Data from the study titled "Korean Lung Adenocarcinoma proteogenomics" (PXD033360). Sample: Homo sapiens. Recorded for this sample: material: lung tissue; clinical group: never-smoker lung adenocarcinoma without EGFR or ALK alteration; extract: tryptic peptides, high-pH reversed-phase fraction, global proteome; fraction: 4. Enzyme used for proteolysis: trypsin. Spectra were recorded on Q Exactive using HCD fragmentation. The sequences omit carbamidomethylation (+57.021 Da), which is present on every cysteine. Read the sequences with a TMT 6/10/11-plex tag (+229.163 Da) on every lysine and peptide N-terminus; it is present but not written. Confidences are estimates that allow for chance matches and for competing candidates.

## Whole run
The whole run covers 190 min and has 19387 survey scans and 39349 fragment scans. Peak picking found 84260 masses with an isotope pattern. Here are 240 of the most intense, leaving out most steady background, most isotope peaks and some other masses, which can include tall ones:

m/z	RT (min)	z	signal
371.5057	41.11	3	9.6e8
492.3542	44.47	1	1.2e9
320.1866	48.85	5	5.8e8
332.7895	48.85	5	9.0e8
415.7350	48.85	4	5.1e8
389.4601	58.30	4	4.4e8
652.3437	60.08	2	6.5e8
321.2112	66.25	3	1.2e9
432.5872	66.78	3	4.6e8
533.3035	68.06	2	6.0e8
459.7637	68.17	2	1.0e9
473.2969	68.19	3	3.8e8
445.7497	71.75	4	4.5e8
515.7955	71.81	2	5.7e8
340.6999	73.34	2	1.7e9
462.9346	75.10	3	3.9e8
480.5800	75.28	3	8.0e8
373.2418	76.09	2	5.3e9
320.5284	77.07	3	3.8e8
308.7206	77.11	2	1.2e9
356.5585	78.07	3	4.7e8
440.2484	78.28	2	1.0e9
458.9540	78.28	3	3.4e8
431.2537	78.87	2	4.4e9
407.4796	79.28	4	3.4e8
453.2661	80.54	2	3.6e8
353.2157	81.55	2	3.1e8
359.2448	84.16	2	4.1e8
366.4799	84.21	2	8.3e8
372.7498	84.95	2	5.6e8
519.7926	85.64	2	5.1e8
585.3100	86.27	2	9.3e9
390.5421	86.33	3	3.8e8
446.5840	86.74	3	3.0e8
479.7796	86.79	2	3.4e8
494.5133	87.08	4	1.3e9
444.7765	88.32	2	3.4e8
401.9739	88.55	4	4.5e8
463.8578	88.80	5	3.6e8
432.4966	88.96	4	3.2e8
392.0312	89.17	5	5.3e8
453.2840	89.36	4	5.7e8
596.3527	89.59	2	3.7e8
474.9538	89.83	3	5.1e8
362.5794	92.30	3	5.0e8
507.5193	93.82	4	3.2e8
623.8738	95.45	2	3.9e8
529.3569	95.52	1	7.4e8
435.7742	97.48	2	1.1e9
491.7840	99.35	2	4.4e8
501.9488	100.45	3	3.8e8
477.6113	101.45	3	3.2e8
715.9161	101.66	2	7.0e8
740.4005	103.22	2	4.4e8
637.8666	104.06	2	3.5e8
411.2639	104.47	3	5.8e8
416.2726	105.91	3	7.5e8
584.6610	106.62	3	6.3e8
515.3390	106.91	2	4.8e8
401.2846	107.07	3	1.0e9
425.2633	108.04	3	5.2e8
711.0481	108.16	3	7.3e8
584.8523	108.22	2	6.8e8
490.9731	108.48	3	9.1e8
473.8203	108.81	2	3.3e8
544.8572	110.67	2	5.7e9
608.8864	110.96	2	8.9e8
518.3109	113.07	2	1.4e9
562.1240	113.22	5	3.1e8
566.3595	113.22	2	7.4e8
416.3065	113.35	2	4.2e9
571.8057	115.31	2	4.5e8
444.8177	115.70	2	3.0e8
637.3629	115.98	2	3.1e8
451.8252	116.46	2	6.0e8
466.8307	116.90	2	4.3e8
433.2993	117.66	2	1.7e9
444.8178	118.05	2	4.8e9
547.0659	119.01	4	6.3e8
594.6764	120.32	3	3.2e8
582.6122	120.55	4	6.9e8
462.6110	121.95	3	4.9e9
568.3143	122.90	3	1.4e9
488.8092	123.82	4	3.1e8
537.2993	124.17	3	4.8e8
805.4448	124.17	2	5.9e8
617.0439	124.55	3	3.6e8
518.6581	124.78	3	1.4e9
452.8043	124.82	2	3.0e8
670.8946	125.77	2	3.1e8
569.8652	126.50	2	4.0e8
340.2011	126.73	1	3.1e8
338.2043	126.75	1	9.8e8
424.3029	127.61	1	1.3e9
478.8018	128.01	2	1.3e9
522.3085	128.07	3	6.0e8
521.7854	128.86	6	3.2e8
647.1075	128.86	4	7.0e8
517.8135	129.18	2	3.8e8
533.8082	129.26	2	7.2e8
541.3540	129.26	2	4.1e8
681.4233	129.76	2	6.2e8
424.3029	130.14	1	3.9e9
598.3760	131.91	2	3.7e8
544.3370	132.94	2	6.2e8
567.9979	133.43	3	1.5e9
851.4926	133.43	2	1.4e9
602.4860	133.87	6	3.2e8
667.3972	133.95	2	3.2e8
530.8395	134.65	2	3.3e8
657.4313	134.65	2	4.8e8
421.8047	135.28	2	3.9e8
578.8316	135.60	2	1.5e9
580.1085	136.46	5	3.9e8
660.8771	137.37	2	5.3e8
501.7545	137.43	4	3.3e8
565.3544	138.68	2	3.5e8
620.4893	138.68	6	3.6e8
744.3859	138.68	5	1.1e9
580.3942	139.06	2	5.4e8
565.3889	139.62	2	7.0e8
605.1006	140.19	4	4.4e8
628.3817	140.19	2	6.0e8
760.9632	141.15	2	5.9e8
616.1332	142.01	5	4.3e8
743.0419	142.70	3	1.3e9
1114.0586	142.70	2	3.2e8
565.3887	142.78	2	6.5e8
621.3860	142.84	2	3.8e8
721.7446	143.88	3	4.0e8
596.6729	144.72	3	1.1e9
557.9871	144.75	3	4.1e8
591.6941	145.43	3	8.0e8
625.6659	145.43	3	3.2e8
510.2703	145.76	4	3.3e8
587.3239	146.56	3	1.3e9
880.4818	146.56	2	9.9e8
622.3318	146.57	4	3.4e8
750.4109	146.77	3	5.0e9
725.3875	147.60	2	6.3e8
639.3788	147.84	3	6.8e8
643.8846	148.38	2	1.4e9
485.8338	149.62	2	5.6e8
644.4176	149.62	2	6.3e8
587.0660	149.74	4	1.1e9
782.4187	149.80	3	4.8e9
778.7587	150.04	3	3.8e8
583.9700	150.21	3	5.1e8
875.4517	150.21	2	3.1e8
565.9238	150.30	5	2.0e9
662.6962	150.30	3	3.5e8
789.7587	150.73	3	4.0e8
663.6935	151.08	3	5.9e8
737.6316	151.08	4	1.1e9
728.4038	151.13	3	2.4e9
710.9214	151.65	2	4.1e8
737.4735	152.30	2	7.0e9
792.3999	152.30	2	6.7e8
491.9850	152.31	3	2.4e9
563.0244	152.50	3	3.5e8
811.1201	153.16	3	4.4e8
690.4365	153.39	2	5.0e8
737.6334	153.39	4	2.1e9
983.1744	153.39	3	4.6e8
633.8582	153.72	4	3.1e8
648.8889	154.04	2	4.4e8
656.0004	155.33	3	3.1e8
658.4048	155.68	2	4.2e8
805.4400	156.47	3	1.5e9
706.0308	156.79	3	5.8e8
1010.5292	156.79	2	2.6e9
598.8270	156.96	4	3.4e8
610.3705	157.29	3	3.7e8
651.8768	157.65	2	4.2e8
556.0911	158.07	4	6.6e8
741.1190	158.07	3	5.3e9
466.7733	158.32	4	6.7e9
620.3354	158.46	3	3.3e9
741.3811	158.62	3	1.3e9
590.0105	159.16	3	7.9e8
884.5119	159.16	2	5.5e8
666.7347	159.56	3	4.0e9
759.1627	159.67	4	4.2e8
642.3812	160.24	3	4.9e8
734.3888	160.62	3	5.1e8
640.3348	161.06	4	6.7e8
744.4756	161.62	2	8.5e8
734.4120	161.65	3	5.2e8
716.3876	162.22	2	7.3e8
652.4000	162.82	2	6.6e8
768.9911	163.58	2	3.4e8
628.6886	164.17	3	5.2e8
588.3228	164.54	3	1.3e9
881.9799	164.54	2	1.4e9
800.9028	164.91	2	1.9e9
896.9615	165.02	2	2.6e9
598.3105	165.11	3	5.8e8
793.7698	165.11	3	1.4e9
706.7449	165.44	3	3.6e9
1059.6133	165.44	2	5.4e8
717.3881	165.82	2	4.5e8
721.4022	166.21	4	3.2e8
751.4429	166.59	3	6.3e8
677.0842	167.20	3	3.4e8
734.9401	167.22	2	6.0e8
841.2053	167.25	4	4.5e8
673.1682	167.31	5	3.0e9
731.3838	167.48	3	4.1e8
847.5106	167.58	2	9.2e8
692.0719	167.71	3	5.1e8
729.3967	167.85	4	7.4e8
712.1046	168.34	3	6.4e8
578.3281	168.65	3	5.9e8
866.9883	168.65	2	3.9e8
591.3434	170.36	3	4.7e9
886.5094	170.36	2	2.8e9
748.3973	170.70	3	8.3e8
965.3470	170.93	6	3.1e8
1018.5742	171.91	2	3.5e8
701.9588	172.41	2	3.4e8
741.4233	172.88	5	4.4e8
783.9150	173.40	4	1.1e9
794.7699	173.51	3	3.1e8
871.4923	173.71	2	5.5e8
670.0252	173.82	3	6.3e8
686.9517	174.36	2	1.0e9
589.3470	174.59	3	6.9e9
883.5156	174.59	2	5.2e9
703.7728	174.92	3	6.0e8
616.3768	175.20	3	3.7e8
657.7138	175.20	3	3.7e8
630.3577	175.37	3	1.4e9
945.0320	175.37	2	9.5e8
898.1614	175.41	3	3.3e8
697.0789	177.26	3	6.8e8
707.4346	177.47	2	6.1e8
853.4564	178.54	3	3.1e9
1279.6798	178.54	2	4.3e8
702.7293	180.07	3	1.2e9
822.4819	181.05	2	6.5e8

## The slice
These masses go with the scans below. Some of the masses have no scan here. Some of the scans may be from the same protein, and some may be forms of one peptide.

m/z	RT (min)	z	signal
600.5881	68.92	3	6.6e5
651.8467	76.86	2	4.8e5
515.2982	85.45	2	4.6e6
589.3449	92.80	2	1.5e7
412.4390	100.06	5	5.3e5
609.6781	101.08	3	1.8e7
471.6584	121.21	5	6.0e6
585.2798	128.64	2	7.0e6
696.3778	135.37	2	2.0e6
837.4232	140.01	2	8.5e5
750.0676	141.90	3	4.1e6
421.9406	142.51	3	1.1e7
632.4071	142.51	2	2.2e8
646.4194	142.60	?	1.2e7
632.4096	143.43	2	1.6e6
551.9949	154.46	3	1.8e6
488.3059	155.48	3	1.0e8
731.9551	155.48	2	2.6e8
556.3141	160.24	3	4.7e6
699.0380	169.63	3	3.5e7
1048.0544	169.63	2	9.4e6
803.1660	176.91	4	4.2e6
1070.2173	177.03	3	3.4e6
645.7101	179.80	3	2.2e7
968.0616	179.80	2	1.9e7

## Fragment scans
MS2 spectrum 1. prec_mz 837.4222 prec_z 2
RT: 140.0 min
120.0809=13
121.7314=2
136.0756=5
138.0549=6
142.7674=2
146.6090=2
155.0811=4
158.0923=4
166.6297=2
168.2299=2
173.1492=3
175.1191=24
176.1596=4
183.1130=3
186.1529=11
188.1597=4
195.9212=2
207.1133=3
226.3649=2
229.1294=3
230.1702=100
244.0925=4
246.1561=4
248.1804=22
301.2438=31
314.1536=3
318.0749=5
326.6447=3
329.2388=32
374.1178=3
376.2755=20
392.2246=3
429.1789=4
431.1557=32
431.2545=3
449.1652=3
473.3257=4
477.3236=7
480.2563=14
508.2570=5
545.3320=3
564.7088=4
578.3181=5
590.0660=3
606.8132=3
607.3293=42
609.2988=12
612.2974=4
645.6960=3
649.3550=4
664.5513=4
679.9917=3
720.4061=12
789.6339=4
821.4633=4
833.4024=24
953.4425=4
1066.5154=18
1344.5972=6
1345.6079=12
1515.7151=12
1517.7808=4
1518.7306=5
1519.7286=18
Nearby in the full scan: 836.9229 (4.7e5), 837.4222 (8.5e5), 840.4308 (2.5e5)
What each peak is: -
Proposed sequence: unknown

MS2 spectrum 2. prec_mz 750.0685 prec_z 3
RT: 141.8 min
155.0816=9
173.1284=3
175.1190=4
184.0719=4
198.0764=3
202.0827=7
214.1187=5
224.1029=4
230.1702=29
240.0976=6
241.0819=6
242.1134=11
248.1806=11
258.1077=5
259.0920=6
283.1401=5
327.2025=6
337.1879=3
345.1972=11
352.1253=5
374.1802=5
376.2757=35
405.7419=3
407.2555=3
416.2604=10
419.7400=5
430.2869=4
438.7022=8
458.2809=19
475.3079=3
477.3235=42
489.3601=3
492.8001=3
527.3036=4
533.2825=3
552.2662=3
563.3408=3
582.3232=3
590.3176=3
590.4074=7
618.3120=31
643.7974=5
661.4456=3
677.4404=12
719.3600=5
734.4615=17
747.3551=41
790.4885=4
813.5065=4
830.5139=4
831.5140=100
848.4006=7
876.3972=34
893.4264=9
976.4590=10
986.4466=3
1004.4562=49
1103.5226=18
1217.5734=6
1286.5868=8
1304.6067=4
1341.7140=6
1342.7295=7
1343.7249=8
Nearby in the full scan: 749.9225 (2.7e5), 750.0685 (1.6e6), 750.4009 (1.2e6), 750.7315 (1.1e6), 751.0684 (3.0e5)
What each peak is: {"376.28": "y1 +K", "477.32": "y2 +T", "590.41": "y3 +I", "677.44": "y4 +S", "734.46": "y5 +G", "831.51": "y6 +P", "416.26": "y6^2+", "345.20": "b1 +D", "458.28": "b2 +I", "618.31": "b3 +C", "747.36": "b4 +E", "876.40": "b5 +E", "1004.46": "b6 +Q", "1103.52": "b7 +V", "1217.57": "b8 +N", "1304.61": "b9 +S", "813.51": "y6-H2O", "407.26": "y6-H2O^2+", "986.45": "b6-H2O", "1286.59": "b9-H2O", "430.29": "a2", "590.32": "a3", "719.36": "a4", "848.40": "a5", "976.46": "a6", "155.08": "internal PG", "184.07": "internal NS-H2O", "202.08": "internal NS", "214.12": "internal VN", "224.10": "internal PGS-H2O", "240.10": "internal EQ-H2O", "241.08": "internal EE-H2O", "242.11": "internal PGS", "258.11": "internal EQ", "259.09": "internal EE", "230.17": "tag ion"}
Proposed sequence: DICEEQVNSLPGSITK
How sure: 0.99
From: Complement C3 (C3, P01024)

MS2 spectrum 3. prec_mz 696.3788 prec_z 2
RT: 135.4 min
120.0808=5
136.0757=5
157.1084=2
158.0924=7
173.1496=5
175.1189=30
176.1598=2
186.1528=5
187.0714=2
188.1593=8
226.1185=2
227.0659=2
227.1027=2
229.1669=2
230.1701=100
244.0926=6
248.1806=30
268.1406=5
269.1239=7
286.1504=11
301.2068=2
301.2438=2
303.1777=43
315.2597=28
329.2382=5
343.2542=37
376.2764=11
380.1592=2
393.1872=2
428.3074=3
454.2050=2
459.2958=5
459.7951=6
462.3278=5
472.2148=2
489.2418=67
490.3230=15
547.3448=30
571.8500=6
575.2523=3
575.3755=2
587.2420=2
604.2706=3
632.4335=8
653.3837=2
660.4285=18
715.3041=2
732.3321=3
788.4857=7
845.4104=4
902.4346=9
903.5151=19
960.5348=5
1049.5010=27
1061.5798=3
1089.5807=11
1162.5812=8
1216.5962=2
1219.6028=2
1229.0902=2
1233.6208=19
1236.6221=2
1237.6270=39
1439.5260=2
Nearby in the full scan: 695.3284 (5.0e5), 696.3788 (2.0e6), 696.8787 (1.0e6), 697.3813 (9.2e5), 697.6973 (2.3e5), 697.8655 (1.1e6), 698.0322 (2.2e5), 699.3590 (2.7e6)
What each peak is: {"175.12": "y1 +R", "303.18": "y2 +Q", "489.24": "y4 +GE", "604.27": "y5 +D", "732.33": "y6 +Q", "845.41": "y7 +I", "902.43": "y8 +G", "1049.50": "y9 +F", "343.25": "b1 +I", "490.32": "b2 +F", "547.34": "b3 +G", "660.43": "b4 +I", "788.49": "b5 +Q", "903.52": "b6 +D", "960.53": "b7 +G", "1089.58": "b8 +E", "157.11": "y1-H2O", "158.09": "y1-NH3", "286.15": "y2-NH3", "472.21": "y4-NH3", "587.24": "y5-NH3", "715.30": "y6-NH3", "315.26": "a1", "462.33": "a2", "632.43": "a4", "1061.58": "a8", "187.07": "internal GE", "244.09": "internal QD", "120.08": "imm(F)", "230.17": "tag ion"}
Proposed sequence: IFGIQDGEQR
How sure: 0.99
From: Complement C3 (C3, P01024)

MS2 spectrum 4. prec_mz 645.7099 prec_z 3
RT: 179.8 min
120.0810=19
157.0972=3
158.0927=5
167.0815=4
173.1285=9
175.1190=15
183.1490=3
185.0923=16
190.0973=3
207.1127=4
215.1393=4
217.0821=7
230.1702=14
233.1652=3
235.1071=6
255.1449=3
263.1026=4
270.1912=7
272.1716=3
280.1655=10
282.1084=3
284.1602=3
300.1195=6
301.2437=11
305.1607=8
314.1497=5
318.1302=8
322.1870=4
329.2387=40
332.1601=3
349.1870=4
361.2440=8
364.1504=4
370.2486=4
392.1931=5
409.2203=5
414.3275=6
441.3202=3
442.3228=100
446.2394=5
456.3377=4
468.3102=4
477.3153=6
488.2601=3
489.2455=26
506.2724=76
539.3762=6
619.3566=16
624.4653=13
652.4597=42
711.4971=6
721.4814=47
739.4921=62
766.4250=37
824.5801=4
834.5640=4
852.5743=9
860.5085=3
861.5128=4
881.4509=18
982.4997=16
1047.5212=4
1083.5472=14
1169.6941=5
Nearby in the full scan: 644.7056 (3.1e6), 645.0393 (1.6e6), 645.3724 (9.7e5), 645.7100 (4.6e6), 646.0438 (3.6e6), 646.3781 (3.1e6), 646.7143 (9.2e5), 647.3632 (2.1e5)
What each peak is: {"175.12": "y1 +R", "322.19": "y2 +F", "409.22": "y3 +S", "506.27": "y4 +P", "619.36": "y5 +I", "766.43": "y6 +F", "881.45": "y7 +D", "982.50": "y8 +T", "1083.55": "y9 +T", "329.24": "b1 +V", "442.32": "b2 +L", "539.38": "b3 +P", "652.46": "b4 +L", "739.49": "b5 +S", "852.57": "b6 +I", "1169.69": "b9 +TTD", "158.09": "y1-NH3", "305.16": "y2-NH3", "392.19": "y3-NH3", "488.26": "y4-H2O", "489.25": "y4-NH3", "721.48": "b5-H2O", "834.56": "b6-H2O", "301.24": "a1", "414.33": "a2", "624.47": "a4", "711.50": "a5", "824.58": "a6", "157.10": "internal PS-CO", "167.08": "internal PS-H2O", "185.09": "internal PS", "207.11": "internal SF-CO", "215.14": "internal IT", "217.08": "internal TD", "235.11": "internal SF", "263.10": "internal DF", "300.12": "internal TTD-H2O", "314.15": "internal PSF-H2O", "318.13": "internal TTD", "332.16": "internal PSF", "364.15": "internal TDF", "120.08": "imm(F)", "230.17": "tag ion"}
Proposed sequence: VLPLSITTDFIPSFR
How sure: 0.99
From: Complement C3 (C3, P01024)

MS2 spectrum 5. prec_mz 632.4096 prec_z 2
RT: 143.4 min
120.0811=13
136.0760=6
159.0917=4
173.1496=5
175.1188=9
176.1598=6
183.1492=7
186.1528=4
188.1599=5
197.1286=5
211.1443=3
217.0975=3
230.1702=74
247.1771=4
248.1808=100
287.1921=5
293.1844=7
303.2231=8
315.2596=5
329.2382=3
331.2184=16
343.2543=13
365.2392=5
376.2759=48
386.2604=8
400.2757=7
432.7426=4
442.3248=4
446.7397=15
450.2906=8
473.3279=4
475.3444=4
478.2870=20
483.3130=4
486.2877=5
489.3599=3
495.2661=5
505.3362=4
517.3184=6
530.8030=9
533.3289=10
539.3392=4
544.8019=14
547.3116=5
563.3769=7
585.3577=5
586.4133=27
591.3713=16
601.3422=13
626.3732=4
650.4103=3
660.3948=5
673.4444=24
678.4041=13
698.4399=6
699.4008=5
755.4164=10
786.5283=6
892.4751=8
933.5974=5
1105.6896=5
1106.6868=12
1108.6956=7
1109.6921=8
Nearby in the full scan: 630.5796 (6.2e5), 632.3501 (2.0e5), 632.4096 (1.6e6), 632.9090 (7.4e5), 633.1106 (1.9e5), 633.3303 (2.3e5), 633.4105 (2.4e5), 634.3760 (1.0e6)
What each peak is: {"376.28": "y1 +K", "489.36": "y2 +I", "586.41": "y3 +P", "673.44": "y4 +S", "786.53": "y5 +I", "933.60": "y6 +F", "331.22": "b1 +T", "478.29": "b2 +F", "591.37": "b3 +I", "678.40": "b4 +S", "660.39": "b4-H2O", "303.22": "a1", "450.29": "a2", "563.38": "a3", "650.41": "a4", "120.08": "imm(F)", "230.17": "tag ion"}
Proposed sequence: TFISPIK
How sure: 0.99
From: Complement C3 (C3, P01024)

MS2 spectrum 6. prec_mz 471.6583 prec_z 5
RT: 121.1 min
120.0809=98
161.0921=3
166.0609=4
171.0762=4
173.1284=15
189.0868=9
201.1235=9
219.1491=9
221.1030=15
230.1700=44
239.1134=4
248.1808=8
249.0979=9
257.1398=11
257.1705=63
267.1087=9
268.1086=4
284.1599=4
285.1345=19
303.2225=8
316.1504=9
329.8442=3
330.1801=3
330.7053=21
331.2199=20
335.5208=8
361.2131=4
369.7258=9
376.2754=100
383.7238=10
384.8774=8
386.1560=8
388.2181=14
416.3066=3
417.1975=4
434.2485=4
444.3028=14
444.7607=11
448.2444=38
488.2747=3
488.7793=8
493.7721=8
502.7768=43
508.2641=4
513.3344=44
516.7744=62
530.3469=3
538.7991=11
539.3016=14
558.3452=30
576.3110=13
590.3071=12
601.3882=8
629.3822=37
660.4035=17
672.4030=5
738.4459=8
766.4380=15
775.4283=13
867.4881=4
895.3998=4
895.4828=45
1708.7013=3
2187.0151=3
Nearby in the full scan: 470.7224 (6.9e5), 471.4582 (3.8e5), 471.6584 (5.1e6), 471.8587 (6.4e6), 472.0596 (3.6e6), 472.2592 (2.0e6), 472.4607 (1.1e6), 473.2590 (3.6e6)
What each peak is: {"376.28": "y1 +K", "513.33": "y2 +H", "257.17": "y2^2+", "660.40": "y3 +F", "330.71": "y3^2+", "775.43": "y4 +D", "388.22": "y4^2+", "444.76": "y5^2+ +L", "488.27": "y6^2+ +S", "538.80": "y7^2+ +T", "331.22": "b1 +T", "444.30": "b2 +L", "558.35": "b3 +N", "629.38": "b4 +A", "766.44": "b5 +H", "383.72": "b5^2+", "895.48": "b6 +E", "448.24": "b6^2+", "516.77": "b7^2+ +H", "590.31": "b8^2+ +F", "508.26": "b7-NH3^2+", "303.22": "a1", "416.31": "a2", "530.35": "a3", "601.39": "a4", "738.45": "a5", "867.49": "a6", "161.09": "internal TS-CO", "171.08": "internal TS-H2O", "173.13": "internal VT-CO", "189.09": "internal TS", "201.12": "internal VT", "239.11": "internal HE-CO", "249.10": "internal HE-H2O", "257.14": "internal HF-CO", "267.11": "internal HE", "285.13": "internal HF", "316.15": "internal SLD", "417.20": "internal TSLD", "120.08": "imm(F)", "230.17": "tag ion", "539.30": "y7^2+ M+1"}
Proposed sequence: TLNAHEHFVTSLDFHK
How sure: 0.99
From: Platelet-activating factor acetylhydrolase IB subunit beta (PAFAH1B1, P43034)

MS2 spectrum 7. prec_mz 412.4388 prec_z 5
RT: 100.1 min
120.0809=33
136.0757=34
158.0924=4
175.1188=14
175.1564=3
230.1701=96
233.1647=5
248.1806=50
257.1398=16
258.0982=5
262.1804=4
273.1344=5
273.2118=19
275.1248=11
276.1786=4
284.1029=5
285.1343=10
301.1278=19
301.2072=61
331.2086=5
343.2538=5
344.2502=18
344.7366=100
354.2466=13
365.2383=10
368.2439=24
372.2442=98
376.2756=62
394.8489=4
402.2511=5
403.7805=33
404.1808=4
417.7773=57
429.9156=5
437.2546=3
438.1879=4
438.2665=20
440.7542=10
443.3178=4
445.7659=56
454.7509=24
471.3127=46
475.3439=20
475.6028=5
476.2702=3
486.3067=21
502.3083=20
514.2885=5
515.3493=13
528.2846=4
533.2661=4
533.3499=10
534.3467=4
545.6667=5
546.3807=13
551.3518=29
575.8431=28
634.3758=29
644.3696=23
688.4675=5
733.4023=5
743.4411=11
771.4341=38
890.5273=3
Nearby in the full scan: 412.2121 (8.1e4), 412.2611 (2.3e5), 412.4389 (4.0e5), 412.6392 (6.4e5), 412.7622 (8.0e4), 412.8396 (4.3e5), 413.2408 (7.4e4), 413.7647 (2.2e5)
What each peak is: {"376.28": "y1 +K", "688.47": "y4 +GVR", "344.74": "y4^2+", "402.25": "y5^2+ +D", "890.53": "y6 +S", "445.77": "y6^2+", "502.31": "y7^2+ +I", "575.84": "y8^2+ +F", "644.37": "y9^2+ +H", "429.92": "y9^3+", "475.60": "y10^3+ +H", "301.21": "b1 +A", "372.24": "b2 +A", "471.31": "b3 +V", "634.38": "b4 +Y", "771.43": "b5 +H", "454.75": "b6^2+ +H", "528.28": "b7^2+ +F", "515.35": "y2-NH3", "437.25": "y6-NH3^2+", "273.21": "a1", "344.25": "a2", "443.32": "a3", "743.44": "a5", "257.14": "internal HF-CO", "273.13": "internal YH-CO", "275.12": "internal HH", "285.13": "internal HF", "301.13": "internal YH", "438.19": "internal YHH", "120.08": "imm(F)", "136.08": "imm(Y)", "230.17": "tag ion"}
Proposed sequence: AAVYHHFISDGVRK
How sure: 0.99
From: Complement C3 (C3, P01024)

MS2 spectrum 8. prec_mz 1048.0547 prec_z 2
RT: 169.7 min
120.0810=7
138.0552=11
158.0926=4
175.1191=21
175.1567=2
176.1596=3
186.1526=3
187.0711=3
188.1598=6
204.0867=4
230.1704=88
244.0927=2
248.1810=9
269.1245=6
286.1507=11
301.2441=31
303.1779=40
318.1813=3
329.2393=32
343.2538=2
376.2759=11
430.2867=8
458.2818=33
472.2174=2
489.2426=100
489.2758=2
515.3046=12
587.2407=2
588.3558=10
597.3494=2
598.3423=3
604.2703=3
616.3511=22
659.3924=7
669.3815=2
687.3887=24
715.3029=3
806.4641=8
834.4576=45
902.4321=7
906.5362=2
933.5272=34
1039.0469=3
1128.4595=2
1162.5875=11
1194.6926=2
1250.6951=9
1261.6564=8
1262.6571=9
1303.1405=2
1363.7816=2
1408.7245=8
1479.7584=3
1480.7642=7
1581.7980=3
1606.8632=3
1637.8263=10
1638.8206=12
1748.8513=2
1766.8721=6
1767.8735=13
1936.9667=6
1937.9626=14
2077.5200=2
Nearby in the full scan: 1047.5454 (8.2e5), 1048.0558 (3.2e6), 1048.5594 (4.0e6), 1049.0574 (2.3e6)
Relative to scan 3, this peptide measures about 703.35 Da heavier. Shared peaks include scan 3's y1, y2, y4, y5 and y8. Shifted by that mass: scan 3's b3 to 1250.70 (b10 here), b4 to 1363.78 (b11 here), b6 to 1606.86 (b13 here).
What each peak is: {"175.12": "y1 +R", "303.18": "y2 +Q", "489.24": "y4 +GE", "604.27": "y5 +D", "902.43": "y8 +GIQ", "1162.59": "y10 +IF", "1261.66": "y11 +V", "1408.72": "y12 +F", "1479.76": "y13 +A", "1637.83": "y15 +GT", "1766.87": "y16 +E", "329.24": "b1 +V", "458.28": "b2 +E", "515.30": "b3 +G", "616.35": "b4 +T", "687.39": "b5 +A", "834.46": "b6 +F", "933.53": "b7 +V", "1250.70": "b10 +IFG", "1363.78": "b11 +I", "1606.86": "b13 +QD", "158.09": "y1-NH3", "286.15": "y2-NH3", "472.22": "y4-NH3", "587.24": "y5-NH3", "715.30": "y6-NH3", "1748.85": "y16-H2O", "598.34": "b4-H2O", "669.38": "b5-H2O", "301.24": "a1", "430.29": "a2", "588.36": "a4", "659.39": "a5", "806.46": "a6", "1039.05": "prec-H2O^2+", "187.07": "internal EG", "244.09": "internal QD", "318.18": "internal AFV", "120.08": "imm(F)", "230.17": "tag ion", "1262.66": "y11 M+1", "1638.82": "y15 M+1"}
Proposed sequence: VEGTAFVIFGIQDGEQR
How sure: 0.99
From: Complement C3 (C3, P01024)

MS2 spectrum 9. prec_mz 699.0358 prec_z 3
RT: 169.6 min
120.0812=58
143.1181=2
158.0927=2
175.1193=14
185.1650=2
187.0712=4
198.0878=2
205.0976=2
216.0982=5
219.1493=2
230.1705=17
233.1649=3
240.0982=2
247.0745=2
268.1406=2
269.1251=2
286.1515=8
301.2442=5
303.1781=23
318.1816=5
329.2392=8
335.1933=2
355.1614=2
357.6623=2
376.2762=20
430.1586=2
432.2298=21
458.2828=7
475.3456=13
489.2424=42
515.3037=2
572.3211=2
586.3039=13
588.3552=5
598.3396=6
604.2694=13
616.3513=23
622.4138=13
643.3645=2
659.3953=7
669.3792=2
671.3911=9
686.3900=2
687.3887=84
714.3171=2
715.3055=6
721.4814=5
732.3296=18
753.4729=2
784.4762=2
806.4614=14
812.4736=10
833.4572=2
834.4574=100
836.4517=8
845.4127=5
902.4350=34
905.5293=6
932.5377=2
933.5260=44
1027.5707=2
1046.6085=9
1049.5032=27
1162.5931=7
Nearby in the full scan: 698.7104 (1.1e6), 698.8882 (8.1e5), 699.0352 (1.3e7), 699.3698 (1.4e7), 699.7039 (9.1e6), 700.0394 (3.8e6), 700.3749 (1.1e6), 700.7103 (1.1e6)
The same neutral mass as scan 8, in a different charge state and at about the same time. Shared peaks include that scan's b6, b7, y1, y2, y4, y5, y8 and y10.
What each peak is: {"175.12": "y1 +R", "303.18": "y2 +Q", "489.24": "y4 +GE", "604.27": "y5 +D", "732.33": "y6 +Q", "845.41": "y7 +I", "902.44": "y8 +G", "1049.50": "y9 +F", "1162.59": "y10 +I", "329.24": "b1 +V", "458.28": "b2 +E", "515.30": "b3 +G", "616.35": "b4 +T", "687.39": "b5 +A", "834.46": "b6 +F", "933.53": "b7 +V", "1046.61": "b8 +I", "158.09": "y1-NH3", "286.15": "y2-NH3", "714.32": "y6-H2O", "715.31": "y6-NH3", "357.66": "y6-H2O^2+", "598.34": "b4-H2O", "669.38": "b5-H2O", "301.24": "a1", "588.36": "a4", "659.40": "a5", "806.46": "a6", "905.53": "a7", "187.07": "internal EG", "205.10": "internal FG", "318.18": "internal AFV", "430.16": "internal QDGE", "120.08": "imm(F)", "230.17": "tag ion"}
Proposed sequence: VEGTAFVIFGIQDGEQR
How sure: 0.99
From: Complement C3 (C3, P01024)
Looks chimeric with: SDPGLLTNTMDVFVK (3+, m/z 699.05): y1 376.28, b2 432.23, y2 475.35, b4 586.30, y3 622.41, y4 721.48, b6 812.47, b8 1027.57

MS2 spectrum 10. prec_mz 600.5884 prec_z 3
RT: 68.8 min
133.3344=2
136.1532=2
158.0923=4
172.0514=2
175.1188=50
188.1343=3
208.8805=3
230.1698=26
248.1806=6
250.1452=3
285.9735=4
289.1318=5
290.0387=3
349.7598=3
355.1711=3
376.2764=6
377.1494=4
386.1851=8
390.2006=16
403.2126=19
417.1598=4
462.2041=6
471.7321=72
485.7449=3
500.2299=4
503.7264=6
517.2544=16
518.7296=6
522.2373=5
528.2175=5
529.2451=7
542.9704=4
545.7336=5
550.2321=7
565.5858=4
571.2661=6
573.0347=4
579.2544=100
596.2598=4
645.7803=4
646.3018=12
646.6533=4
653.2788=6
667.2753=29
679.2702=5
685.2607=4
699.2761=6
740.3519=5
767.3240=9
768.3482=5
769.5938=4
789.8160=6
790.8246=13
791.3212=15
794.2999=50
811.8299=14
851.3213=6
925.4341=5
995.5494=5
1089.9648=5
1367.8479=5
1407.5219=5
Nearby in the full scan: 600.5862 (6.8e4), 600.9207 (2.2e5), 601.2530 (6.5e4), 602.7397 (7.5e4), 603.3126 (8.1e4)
What each peak is: {"175.12": "y1 +R", "403.21": "y3 +PM", "517.25": "y4 +N", "646.30": "y5 +E", "503.73": "y8^2+ +GM[+15.9949]R", "390.20": "b1 +C", "550.23": "b2 +C", "679.27": "b3 +E", "794.30": "b4 +D", "851.32": "b5 +G", "699.28": "b9^2+", "158.09": "y1-NH3", "289.13": "y2-NH3", "386.19": "y3-NH3", "500.23": "y4-NH3", "471.73": "y8-CH4SO^2+", "522.24": "a2", "579.25": "prec-CH4SO^3+", "230.17": "tag ion"}
Proposed sequence: CCEDGM[+15.9949]RENPMR
How sure: 0.99
From: Complement C3 (C3, P01024)

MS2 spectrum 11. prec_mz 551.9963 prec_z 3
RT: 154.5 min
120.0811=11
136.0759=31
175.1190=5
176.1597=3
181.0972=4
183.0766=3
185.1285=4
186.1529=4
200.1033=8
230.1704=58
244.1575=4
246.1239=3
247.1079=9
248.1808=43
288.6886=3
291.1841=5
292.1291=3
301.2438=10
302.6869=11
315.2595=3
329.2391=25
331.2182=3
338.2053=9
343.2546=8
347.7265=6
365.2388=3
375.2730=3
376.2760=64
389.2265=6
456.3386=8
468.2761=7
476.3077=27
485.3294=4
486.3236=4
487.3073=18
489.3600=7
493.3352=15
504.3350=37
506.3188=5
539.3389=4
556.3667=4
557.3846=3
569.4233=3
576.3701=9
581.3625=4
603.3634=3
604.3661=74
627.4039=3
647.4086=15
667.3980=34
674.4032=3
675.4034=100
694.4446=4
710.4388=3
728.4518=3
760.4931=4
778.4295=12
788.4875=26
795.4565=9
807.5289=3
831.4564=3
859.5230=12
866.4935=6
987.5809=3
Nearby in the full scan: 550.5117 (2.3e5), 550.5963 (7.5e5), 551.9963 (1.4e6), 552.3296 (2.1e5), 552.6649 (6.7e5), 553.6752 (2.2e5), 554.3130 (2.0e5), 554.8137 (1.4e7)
What each peak is: {"376.28": "y1 +K", "504.34": "y2 +Q", "667.40": "y3 +Y", "795.46": "y4 +Q", "866.49": "y5 +A", "329.24": "b1 +V", "476.31": "b2 +F", "604.37": "b3 +Q", "675.40": "b4 +A", "788.49": "b5 +L", "859.52": "b6 +A", "987.58": "b7 +Q", "486.32": "y2-H2O", "487.31": "y2-NH3", "244.16": "y2-NH3^2+", "778.43": "y4-NH3", "301.24": "a1", "576.37": "a3", "647.41": "a4", "760.49": "a5", "185.13": "internal AL", "200.10": "internal QA", "292.13": "internal QY", "120.08": "imm(F)", "136.08": "imm(Y)", "230.17": "tag ion"}
Proposed sequence: VFQALAQYQK
How sure: 0.99
From: Complement C3 (C3, P01024)

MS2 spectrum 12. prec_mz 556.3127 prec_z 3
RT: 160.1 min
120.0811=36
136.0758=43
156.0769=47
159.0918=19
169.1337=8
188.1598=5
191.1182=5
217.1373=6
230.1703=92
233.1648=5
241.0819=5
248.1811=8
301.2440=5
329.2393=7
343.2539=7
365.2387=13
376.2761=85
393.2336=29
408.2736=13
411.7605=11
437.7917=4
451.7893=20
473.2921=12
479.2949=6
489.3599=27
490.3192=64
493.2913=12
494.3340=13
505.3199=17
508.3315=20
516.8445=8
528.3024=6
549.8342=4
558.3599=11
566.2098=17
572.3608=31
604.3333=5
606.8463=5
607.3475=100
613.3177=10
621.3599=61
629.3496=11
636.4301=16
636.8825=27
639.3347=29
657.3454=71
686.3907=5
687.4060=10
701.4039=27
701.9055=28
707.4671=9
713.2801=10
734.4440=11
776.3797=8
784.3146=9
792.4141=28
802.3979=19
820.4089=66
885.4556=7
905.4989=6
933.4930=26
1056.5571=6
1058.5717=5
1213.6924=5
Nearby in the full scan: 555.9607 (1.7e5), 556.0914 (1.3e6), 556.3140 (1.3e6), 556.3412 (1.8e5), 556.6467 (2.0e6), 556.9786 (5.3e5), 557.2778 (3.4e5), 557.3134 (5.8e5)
What each peak is: {"376.28": "y1 +K", "490.32": "y2 +N", "621.36": "y3 +M", "734.44": "y4 +I", "393.23": "b1 +Y", "657.35": "b3 +YT", "820.41": "b4 +Y", "933.49": "b5 +L", "473.29": "y2-NH3", "604.33": "y3-NH3", "639.33": "b3-H2O", "802.40": "b4-H2O", "365.24": "a1", "528.30": "a2", "629.35": "a3", "792.41": "a4", "905.50": "a5", "136.08": "imm(Y)", "230.17": "tag ion"}
Proposed sequence: YYTYLIMNK
How sure: 0.99
From: Complement C3 (C3, P01024)

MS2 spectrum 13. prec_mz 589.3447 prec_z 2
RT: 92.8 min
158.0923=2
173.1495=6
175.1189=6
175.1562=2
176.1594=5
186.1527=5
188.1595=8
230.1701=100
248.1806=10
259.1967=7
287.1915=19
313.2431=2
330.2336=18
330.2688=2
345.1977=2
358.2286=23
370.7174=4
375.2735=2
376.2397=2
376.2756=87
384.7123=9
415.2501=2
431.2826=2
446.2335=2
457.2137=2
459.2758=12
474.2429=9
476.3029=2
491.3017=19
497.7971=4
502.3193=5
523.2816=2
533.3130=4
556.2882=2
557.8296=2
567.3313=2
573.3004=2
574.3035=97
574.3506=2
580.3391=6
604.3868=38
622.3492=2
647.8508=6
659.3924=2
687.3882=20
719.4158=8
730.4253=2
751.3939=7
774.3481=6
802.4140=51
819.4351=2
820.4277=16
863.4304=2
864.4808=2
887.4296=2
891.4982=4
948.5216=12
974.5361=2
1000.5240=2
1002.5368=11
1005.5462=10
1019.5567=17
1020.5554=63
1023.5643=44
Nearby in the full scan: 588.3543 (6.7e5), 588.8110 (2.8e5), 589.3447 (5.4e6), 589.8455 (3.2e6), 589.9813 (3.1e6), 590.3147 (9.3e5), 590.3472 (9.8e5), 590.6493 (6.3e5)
What each peak is: {"376.28": "y1 +K", "491.30": "y2 +D", "604.39": "y3 +I", "719.42": "y4 +D", "891.50": "y6 +AT", "287.19": "b1 +G", "358.23": "b2 +A", "459.28": "b3 +T", "574.30": "b4 +D", "687.39": "b5 +I", "802.41": "b6 +D", "556.29": "b4-H2O", "259.20": "a1", "330.23": "a2", "431.28": "a3", "659.39": "a5", "580.34": "prec-H2O^2+", "230.17": "tag ion"}
Proposed sequence: GATDIDK
How sure: 0.99
From: Integrin alpha-V (ITGAV, P06756)

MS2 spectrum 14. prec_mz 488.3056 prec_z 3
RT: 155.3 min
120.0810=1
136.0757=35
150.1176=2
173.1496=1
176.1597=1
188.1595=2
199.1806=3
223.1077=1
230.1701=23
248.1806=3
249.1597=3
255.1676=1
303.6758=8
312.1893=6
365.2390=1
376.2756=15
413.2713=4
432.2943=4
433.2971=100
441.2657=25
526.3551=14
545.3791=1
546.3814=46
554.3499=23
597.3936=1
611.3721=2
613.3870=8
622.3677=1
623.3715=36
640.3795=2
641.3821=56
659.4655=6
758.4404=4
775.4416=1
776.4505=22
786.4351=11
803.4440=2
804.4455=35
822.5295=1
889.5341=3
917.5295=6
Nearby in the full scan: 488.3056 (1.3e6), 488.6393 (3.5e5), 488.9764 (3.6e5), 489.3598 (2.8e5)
What each peak is: {"376.28": "y1 +K", "433.30": "y2 +G", "546.38": "y3 +I", "659.47": "y4 +I", "822.53": "y5 +Y", "441.27": "b2 +PN", "554.35": "b3 +L", "641.38": "b4 +S", "804.45": "b5 +Y", "917.53": "b6 +I", "623.37": "b4-H2O", "786.44": "b5-H2O", "413.27": "a2", "526.36": "a3", "613.39": "a4", "776.45": "a5", "889.53": "a6", "136.08": "imm(Y)", "230.17": "tag ion"}
Proposed sequence: PNLSYIIGK
How sure: 0.99
From: Complement C3 (C3, P01024)

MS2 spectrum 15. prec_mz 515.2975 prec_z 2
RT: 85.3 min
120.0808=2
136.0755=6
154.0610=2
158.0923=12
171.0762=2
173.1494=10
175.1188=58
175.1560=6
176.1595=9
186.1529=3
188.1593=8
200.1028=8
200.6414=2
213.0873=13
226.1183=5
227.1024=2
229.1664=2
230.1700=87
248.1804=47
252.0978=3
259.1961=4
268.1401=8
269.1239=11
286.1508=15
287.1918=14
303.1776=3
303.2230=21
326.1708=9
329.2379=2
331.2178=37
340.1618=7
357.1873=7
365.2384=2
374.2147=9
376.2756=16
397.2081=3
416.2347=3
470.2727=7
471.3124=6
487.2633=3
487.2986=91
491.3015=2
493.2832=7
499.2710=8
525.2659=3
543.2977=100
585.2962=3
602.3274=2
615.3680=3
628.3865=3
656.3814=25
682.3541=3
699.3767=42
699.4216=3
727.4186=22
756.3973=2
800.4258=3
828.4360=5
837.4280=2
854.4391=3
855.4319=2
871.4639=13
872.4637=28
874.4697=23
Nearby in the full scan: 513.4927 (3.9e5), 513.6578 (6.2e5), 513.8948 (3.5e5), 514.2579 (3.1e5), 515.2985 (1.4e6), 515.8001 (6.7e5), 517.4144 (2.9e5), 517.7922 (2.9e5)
What each peak is: {"175.12": "y1 +R", "303.18": "y2 +Q", "374.21": "y3 +A", "487.30": "y4 +I", "602.33": "y5 +D", "699.38": "y6 +P", "331.22": "b1 +T", "543.30": "b3 +PD", "656.38": "b4 +I", "727.42": "b5 +A", "158.09": "y1-NH3", "286.15": "y2-NH3", "357.19": "y3-NH3", "470.27": "y4-NH3", "585.30": "y5-NH3", "682.35": "y6-NH3", "303.22": "a1", "628.39": "a4", "699.42": "a5", "200.10": "internal AQ", "213.09": "internal PD", "326.17": "internal PDI", "397.21": "internal PDIA", "525.27": "internal PDIAQ", "230.17": "tag ion"}
Proposed sequence: TPDIAQR
How sure: 0.99
From: STE20/SPS1-related proline-alanine-rich protein kinase (STK39, Q9UEW8)

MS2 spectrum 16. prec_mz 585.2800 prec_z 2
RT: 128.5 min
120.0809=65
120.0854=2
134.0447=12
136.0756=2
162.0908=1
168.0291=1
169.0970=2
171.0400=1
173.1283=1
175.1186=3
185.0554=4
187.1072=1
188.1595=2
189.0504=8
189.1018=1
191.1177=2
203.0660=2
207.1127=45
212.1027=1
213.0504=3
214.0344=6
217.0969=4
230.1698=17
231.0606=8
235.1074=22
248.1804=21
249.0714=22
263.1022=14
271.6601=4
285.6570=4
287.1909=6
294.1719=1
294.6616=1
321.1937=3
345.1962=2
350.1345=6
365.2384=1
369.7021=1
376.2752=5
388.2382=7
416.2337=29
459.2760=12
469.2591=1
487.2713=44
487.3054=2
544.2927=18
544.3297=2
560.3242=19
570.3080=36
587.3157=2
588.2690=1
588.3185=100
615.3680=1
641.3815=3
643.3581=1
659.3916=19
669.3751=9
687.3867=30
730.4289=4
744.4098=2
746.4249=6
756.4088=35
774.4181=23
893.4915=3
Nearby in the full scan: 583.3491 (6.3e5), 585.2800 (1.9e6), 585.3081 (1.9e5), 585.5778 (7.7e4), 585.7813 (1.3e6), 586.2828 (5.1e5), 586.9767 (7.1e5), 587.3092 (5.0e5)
What each peak is: {"134.04": "y1 +D", "249.07": "y2 +D", "287.19": "b1 +G", "416.23": "b2 +E", "487.27": "b3 +A", "588.32": "b4 +T", "687.39": "b5 +V", "774.42": "b6 +S", "231.06": "y2-H2O", "469.26": "b3-H2O", "570.31": "b4-H2O", "669.38": "b5-H2O", "756.41": "b6-H2O", "388.24": "a2", "459.28": "a3", "560.32": "a4", "659.39": "a5", "746.42": "a6", "169.10": "internal VS-H2O", "187.11": "internal VS", "207.11": "internal SF-CO", "217.10": "internal SF-H2O", "235.11": "internal SF", "263.10": "internal FD", "350.13": "internal SFD", "120.08": "imm(F)", "230.17": "tag ion"}
Proposed sequence: GEATVSFDD
How sure: 0.99
From: RNA-binding protein FUS (FUS, P35637) (or a close relative)

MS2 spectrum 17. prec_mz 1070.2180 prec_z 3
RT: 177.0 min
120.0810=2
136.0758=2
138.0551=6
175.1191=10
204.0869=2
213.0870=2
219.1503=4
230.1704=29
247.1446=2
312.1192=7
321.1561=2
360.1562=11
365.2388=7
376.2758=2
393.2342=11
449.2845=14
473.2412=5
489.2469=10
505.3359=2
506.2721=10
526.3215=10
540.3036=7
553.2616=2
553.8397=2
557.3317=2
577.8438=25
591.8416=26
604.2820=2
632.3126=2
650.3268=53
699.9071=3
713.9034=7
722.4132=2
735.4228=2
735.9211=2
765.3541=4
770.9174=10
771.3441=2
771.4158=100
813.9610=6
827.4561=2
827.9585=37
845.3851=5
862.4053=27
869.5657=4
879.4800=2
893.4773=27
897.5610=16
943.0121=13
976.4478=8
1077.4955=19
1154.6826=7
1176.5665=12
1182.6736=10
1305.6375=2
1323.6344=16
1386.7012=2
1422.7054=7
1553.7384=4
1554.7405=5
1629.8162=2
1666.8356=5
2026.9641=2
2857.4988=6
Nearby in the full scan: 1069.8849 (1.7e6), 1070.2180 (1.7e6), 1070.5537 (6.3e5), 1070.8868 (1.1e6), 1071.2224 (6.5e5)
What each peak is: {"175.12": "y1 +R", "506.27": "y4 +PAY", "650.33": "y6 +GS", "765.35": "y7 +D", "862.41": "y8 +P", "976.45": "y9 +N", "1077.50": "y10 +T", "1176.57": "y11 +V", "1323.63": "y12 +F", "1422.71": "y13 +V", "1553.74": "y14 +M", "1666.84": "y15 +L", "393.23": "b1 +Y", "540.30": "b2 +F", "897.56": "b3 +K", "449.28": "b3^2+", "526.32": "b5^2+ +PG", "1182.67": "b6 +M", "591.84": "b6^2+", "713.90": "b8^2+ +PF", "771.42": "b9^2+ +D", "827.96": "b10^2+ +L", "893.48": "b11^2+ +M", "943.01": "b12^2+ +V", "321.16": "y2-NH3", "489.25": "y4-NH3", "632.31": "y6-H2O", "845.39": "y8-NH3", "365.24": "a1", "869.57": "a3", "1154.68": "a6", "213.09": "internal PD", "219.15": "internal VF-CO", "247.14": "internal VF", "360.16": "internal PFD", "473.24": "internal PFDL", "505.34": "internal FK", "604.28": "internal PFDLM", "120.08": "imm(F)", "136.08": "imm(Y)", "230.17": "tag ion", "1554.74": "y14 M+1"}
Proposed sequence: YFKPGMPFDLMVFVTNPDGSPAYR at M+1
How sure: 0.99
From: Complement C3 (C3, P01024)

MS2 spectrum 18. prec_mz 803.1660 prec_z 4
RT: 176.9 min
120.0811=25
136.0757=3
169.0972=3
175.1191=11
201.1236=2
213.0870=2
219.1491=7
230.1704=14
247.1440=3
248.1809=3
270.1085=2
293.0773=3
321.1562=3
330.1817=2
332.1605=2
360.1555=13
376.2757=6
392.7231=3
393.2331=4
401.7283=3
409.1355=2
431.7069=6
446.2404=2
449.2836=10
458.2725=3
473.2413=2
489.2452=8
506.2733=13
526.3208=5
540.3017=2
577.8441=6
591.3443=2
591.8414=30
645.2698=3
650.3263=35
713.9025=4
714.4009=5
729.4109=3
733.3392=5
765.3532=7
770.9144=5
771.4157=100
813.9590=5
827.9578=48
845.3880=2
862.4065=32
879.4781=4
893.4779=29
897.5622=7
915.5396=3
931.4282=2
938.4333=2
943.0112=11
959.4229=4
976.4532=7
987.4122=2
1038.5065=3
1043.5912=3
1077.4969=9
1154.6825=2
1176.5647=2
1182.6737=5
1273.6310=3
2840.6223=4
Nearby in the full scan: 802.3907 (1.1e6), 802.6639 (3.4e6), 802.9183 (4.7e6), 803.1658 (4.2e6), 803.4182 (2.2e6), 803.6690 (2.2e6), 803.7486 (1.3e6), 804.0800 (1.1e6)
What each peak is: {"175.12": "y1 +R", "506.27": "y4 +PAY", "650.33": "y6 +GS", "765.35": "y7 +D", "862.41": "y8 +P", "431.71": "y8^2+", "976.45": "y9 +N", "1077.50": "y10 +T", "1176.56": "y11 +V", "393.23": "b1 +Y", "540.30": "b2 +F", "897.56": "b3 +K", "449.28": "b3^2+", "526.32": "b5^2+ +PG", "1182.67": "b6 +M", "591.84": "b6^2+", "713.90": "b8^2+ +PF", "771.42": "b9^2+ +D", "827.96": "b10^2+ +L", "893.48": "b11^2+ +M", "943.01": "b12^2+ +V", "321.16": "y2-NH3", "489.25": "y4-NH3", "959.42": "y9-NH3", "1154.68": "a6", "169.10": "internal PA", "201.12": "internal VT", "213.09": "internal PD", "219.15": "internal VF-CO", "247.14": "internal VF", "270.11": "internal PDG", "332.16": "internal PAY", "360.16": "internal PFD", "473.24": "internal PFDL", "645.27": "internal PGMPFD", "120.08": "imm(F)", "136.08": "imm(Y)", "230.17": "tag ion", "714.40": "b8^2+ M+1"}
Proposed sequence: YFKPGMPFDLMVFVTNPDGSPAYR at M+2
How sure: 0.99
From: Complement C3 (C3, P01024)

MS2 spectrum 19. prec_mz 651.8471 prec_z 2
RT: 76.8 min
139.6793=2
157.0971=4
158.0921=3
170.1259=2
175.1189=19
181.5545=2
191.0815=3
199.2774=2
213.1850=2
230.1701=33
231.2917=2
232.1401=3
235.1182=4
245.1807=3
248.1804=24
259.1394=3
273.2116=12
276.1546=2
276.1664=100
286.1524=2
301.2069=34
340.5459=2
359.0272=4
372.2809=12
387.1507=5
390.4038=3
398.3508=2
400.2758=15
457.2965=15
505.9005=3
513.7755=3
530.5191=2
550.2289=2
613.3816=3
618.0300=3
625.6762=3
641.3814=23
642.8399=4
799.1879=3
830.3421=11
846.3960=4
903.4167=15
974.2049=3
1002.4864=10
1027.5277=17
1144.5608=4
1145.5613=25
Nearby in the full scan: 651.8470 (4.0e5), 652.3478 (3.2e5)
What each peak is: {"175.12": "y1 +R", "276.17": "y2 +T", "846.40": "y8", "903.42": "y9 +G", "1002.49": "y10 +V", "301.21": "b1 +A", "400.28": "b2 +V", "457.30": "b3 +G", "641.38": "b5 +PS", "1027.53": "b9", "158.09": "y1-NH3", "259.14": "y2-NH3", "273.21": "a1", "372.28": "a2", "642.84": "prec-H2O^2+", "157.10": "internal VG", "387.15": "internal PSSD", "230.17": "tag ion"}
Proposed sequence: AVGPSPSSDTR
How sure: 0.99
From: Myosin phosphatase Rho-interacting protein (MPRIP, Q6WCQ1)

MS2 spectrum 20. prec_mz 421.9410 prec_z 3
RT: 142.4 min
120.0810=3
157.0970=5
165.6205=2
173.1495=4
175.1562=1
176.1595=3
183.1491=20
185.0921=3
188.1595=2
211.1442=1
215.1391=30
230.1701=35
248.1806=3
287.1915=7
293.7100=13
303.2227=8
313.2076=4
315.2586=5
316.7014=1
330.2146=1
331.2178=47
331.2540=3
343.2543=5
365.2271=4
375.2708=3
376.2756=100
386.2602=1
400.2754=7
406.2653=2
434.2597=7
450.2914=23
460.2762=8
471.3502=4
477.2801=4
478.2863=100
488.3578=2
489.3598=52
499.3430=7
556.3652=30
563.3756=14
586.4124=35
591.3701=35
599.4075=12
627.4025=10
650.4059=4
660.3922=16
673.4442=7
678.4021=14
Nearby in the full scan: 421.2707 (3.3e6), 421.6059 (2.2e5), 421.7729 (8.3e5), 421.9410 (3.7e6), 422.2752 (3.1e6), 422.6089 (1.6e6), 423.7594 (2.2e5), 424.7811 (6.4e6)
Same neutral mass as scan 5, in a different charge state. Shared peaks include scan 5's b1, b2, b3, b4, y1, y2, y3 and y4.
What each peak is: {"376.28": "y1 +K", "489.36": "y2 +I", "586.41": "y3 +P", "293.71": "y3^2+", "673.44": "y4 +S", "331.22": "b1 +T", "478.29": "b2 +F", "591.37": "b3 +I", "678.40": "b4 +S", "471.35": "y2-H2O", "460.28": "b2-H2O", "660.39": "b4-H2O", "303.22": "a1", "450.29": "a2", "563.38": "a3", "650.41": "a4", "157.10": "internal SP-CO", "183.15": "internal PI-CO", "185.09": "internal SP", "211.14": "internal PI", "120.08": "imm(F)", "230.17": "tag ion"}
Proposed sequence: TFISPIK
How sure: 0.99
From: Complement C3 (C3, P01024)

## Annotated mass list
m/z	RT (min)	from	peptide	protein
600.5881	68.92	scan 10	CCEDGM[+15.9949]RENPMR	C3
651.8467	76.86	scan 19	AVGPSPSSDTR	MPRIP
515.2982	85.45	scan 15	TPDIAQR	STK39
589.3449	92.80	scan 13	GATDIDK	ITGAV
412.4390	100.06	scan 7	AAVYHHFISDGVRK	C3
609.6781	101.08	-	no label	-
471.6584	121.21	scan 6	TLNAHEHFVTSLDFHK	PAFAH1B1
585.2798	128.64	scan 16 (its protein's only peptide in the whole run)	GEATVSFDD	FUS (or a close relative) (rests on one peptide)
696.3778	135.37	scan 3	IFGIQDGEQR	C3
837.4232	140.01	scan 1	no label	-
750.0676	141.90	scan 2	DICEEQVNSLPGSITK	C3
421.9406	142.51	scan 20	TFISPIK	C3
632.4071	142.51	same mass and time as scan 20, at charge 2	TFISPIK	C3
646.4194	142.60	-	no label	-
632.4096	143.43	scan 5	TFISPIK	C3
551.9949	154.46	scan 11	VFQALAQYQK	C3
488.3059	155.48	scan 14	PNLSYIIGK	C3
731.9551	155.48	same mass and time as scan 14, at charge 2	PNLSYIIGK	C3
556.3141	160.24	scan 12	YYTYLIMNK	C3
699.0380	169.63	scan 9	VEGTAFVIFGIQDGEQR	C3
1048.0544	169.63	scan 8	VEGTAFVIFGIQDGEQR	C3
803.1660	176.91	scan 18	YFKPGMPFDLMVFVTNPDGSPAYR at M+2	C3
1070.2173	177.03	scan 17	YFKPGMPFDLMVFVTNPDGSPAYR at M+1	C3
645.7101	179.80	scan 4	VLPLSITTDFIPSFR	C3
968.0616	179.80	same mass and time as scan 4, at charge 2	VLPLSITTDFIPSFR	C3

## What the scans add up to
- Scans 2, 3, 4, 5, 7, 8, 9, 10, 11, 12, 14, 17, 18 and 20: 11 peptides of Complement C3 (C3, P01024). These scans cover residues 265-281, 363-386, 489-497, 516-530, 693-704, 914-927, 1156-1171, 1275-1284, 1583-1589 and 1616-1624 of its 1663 residues.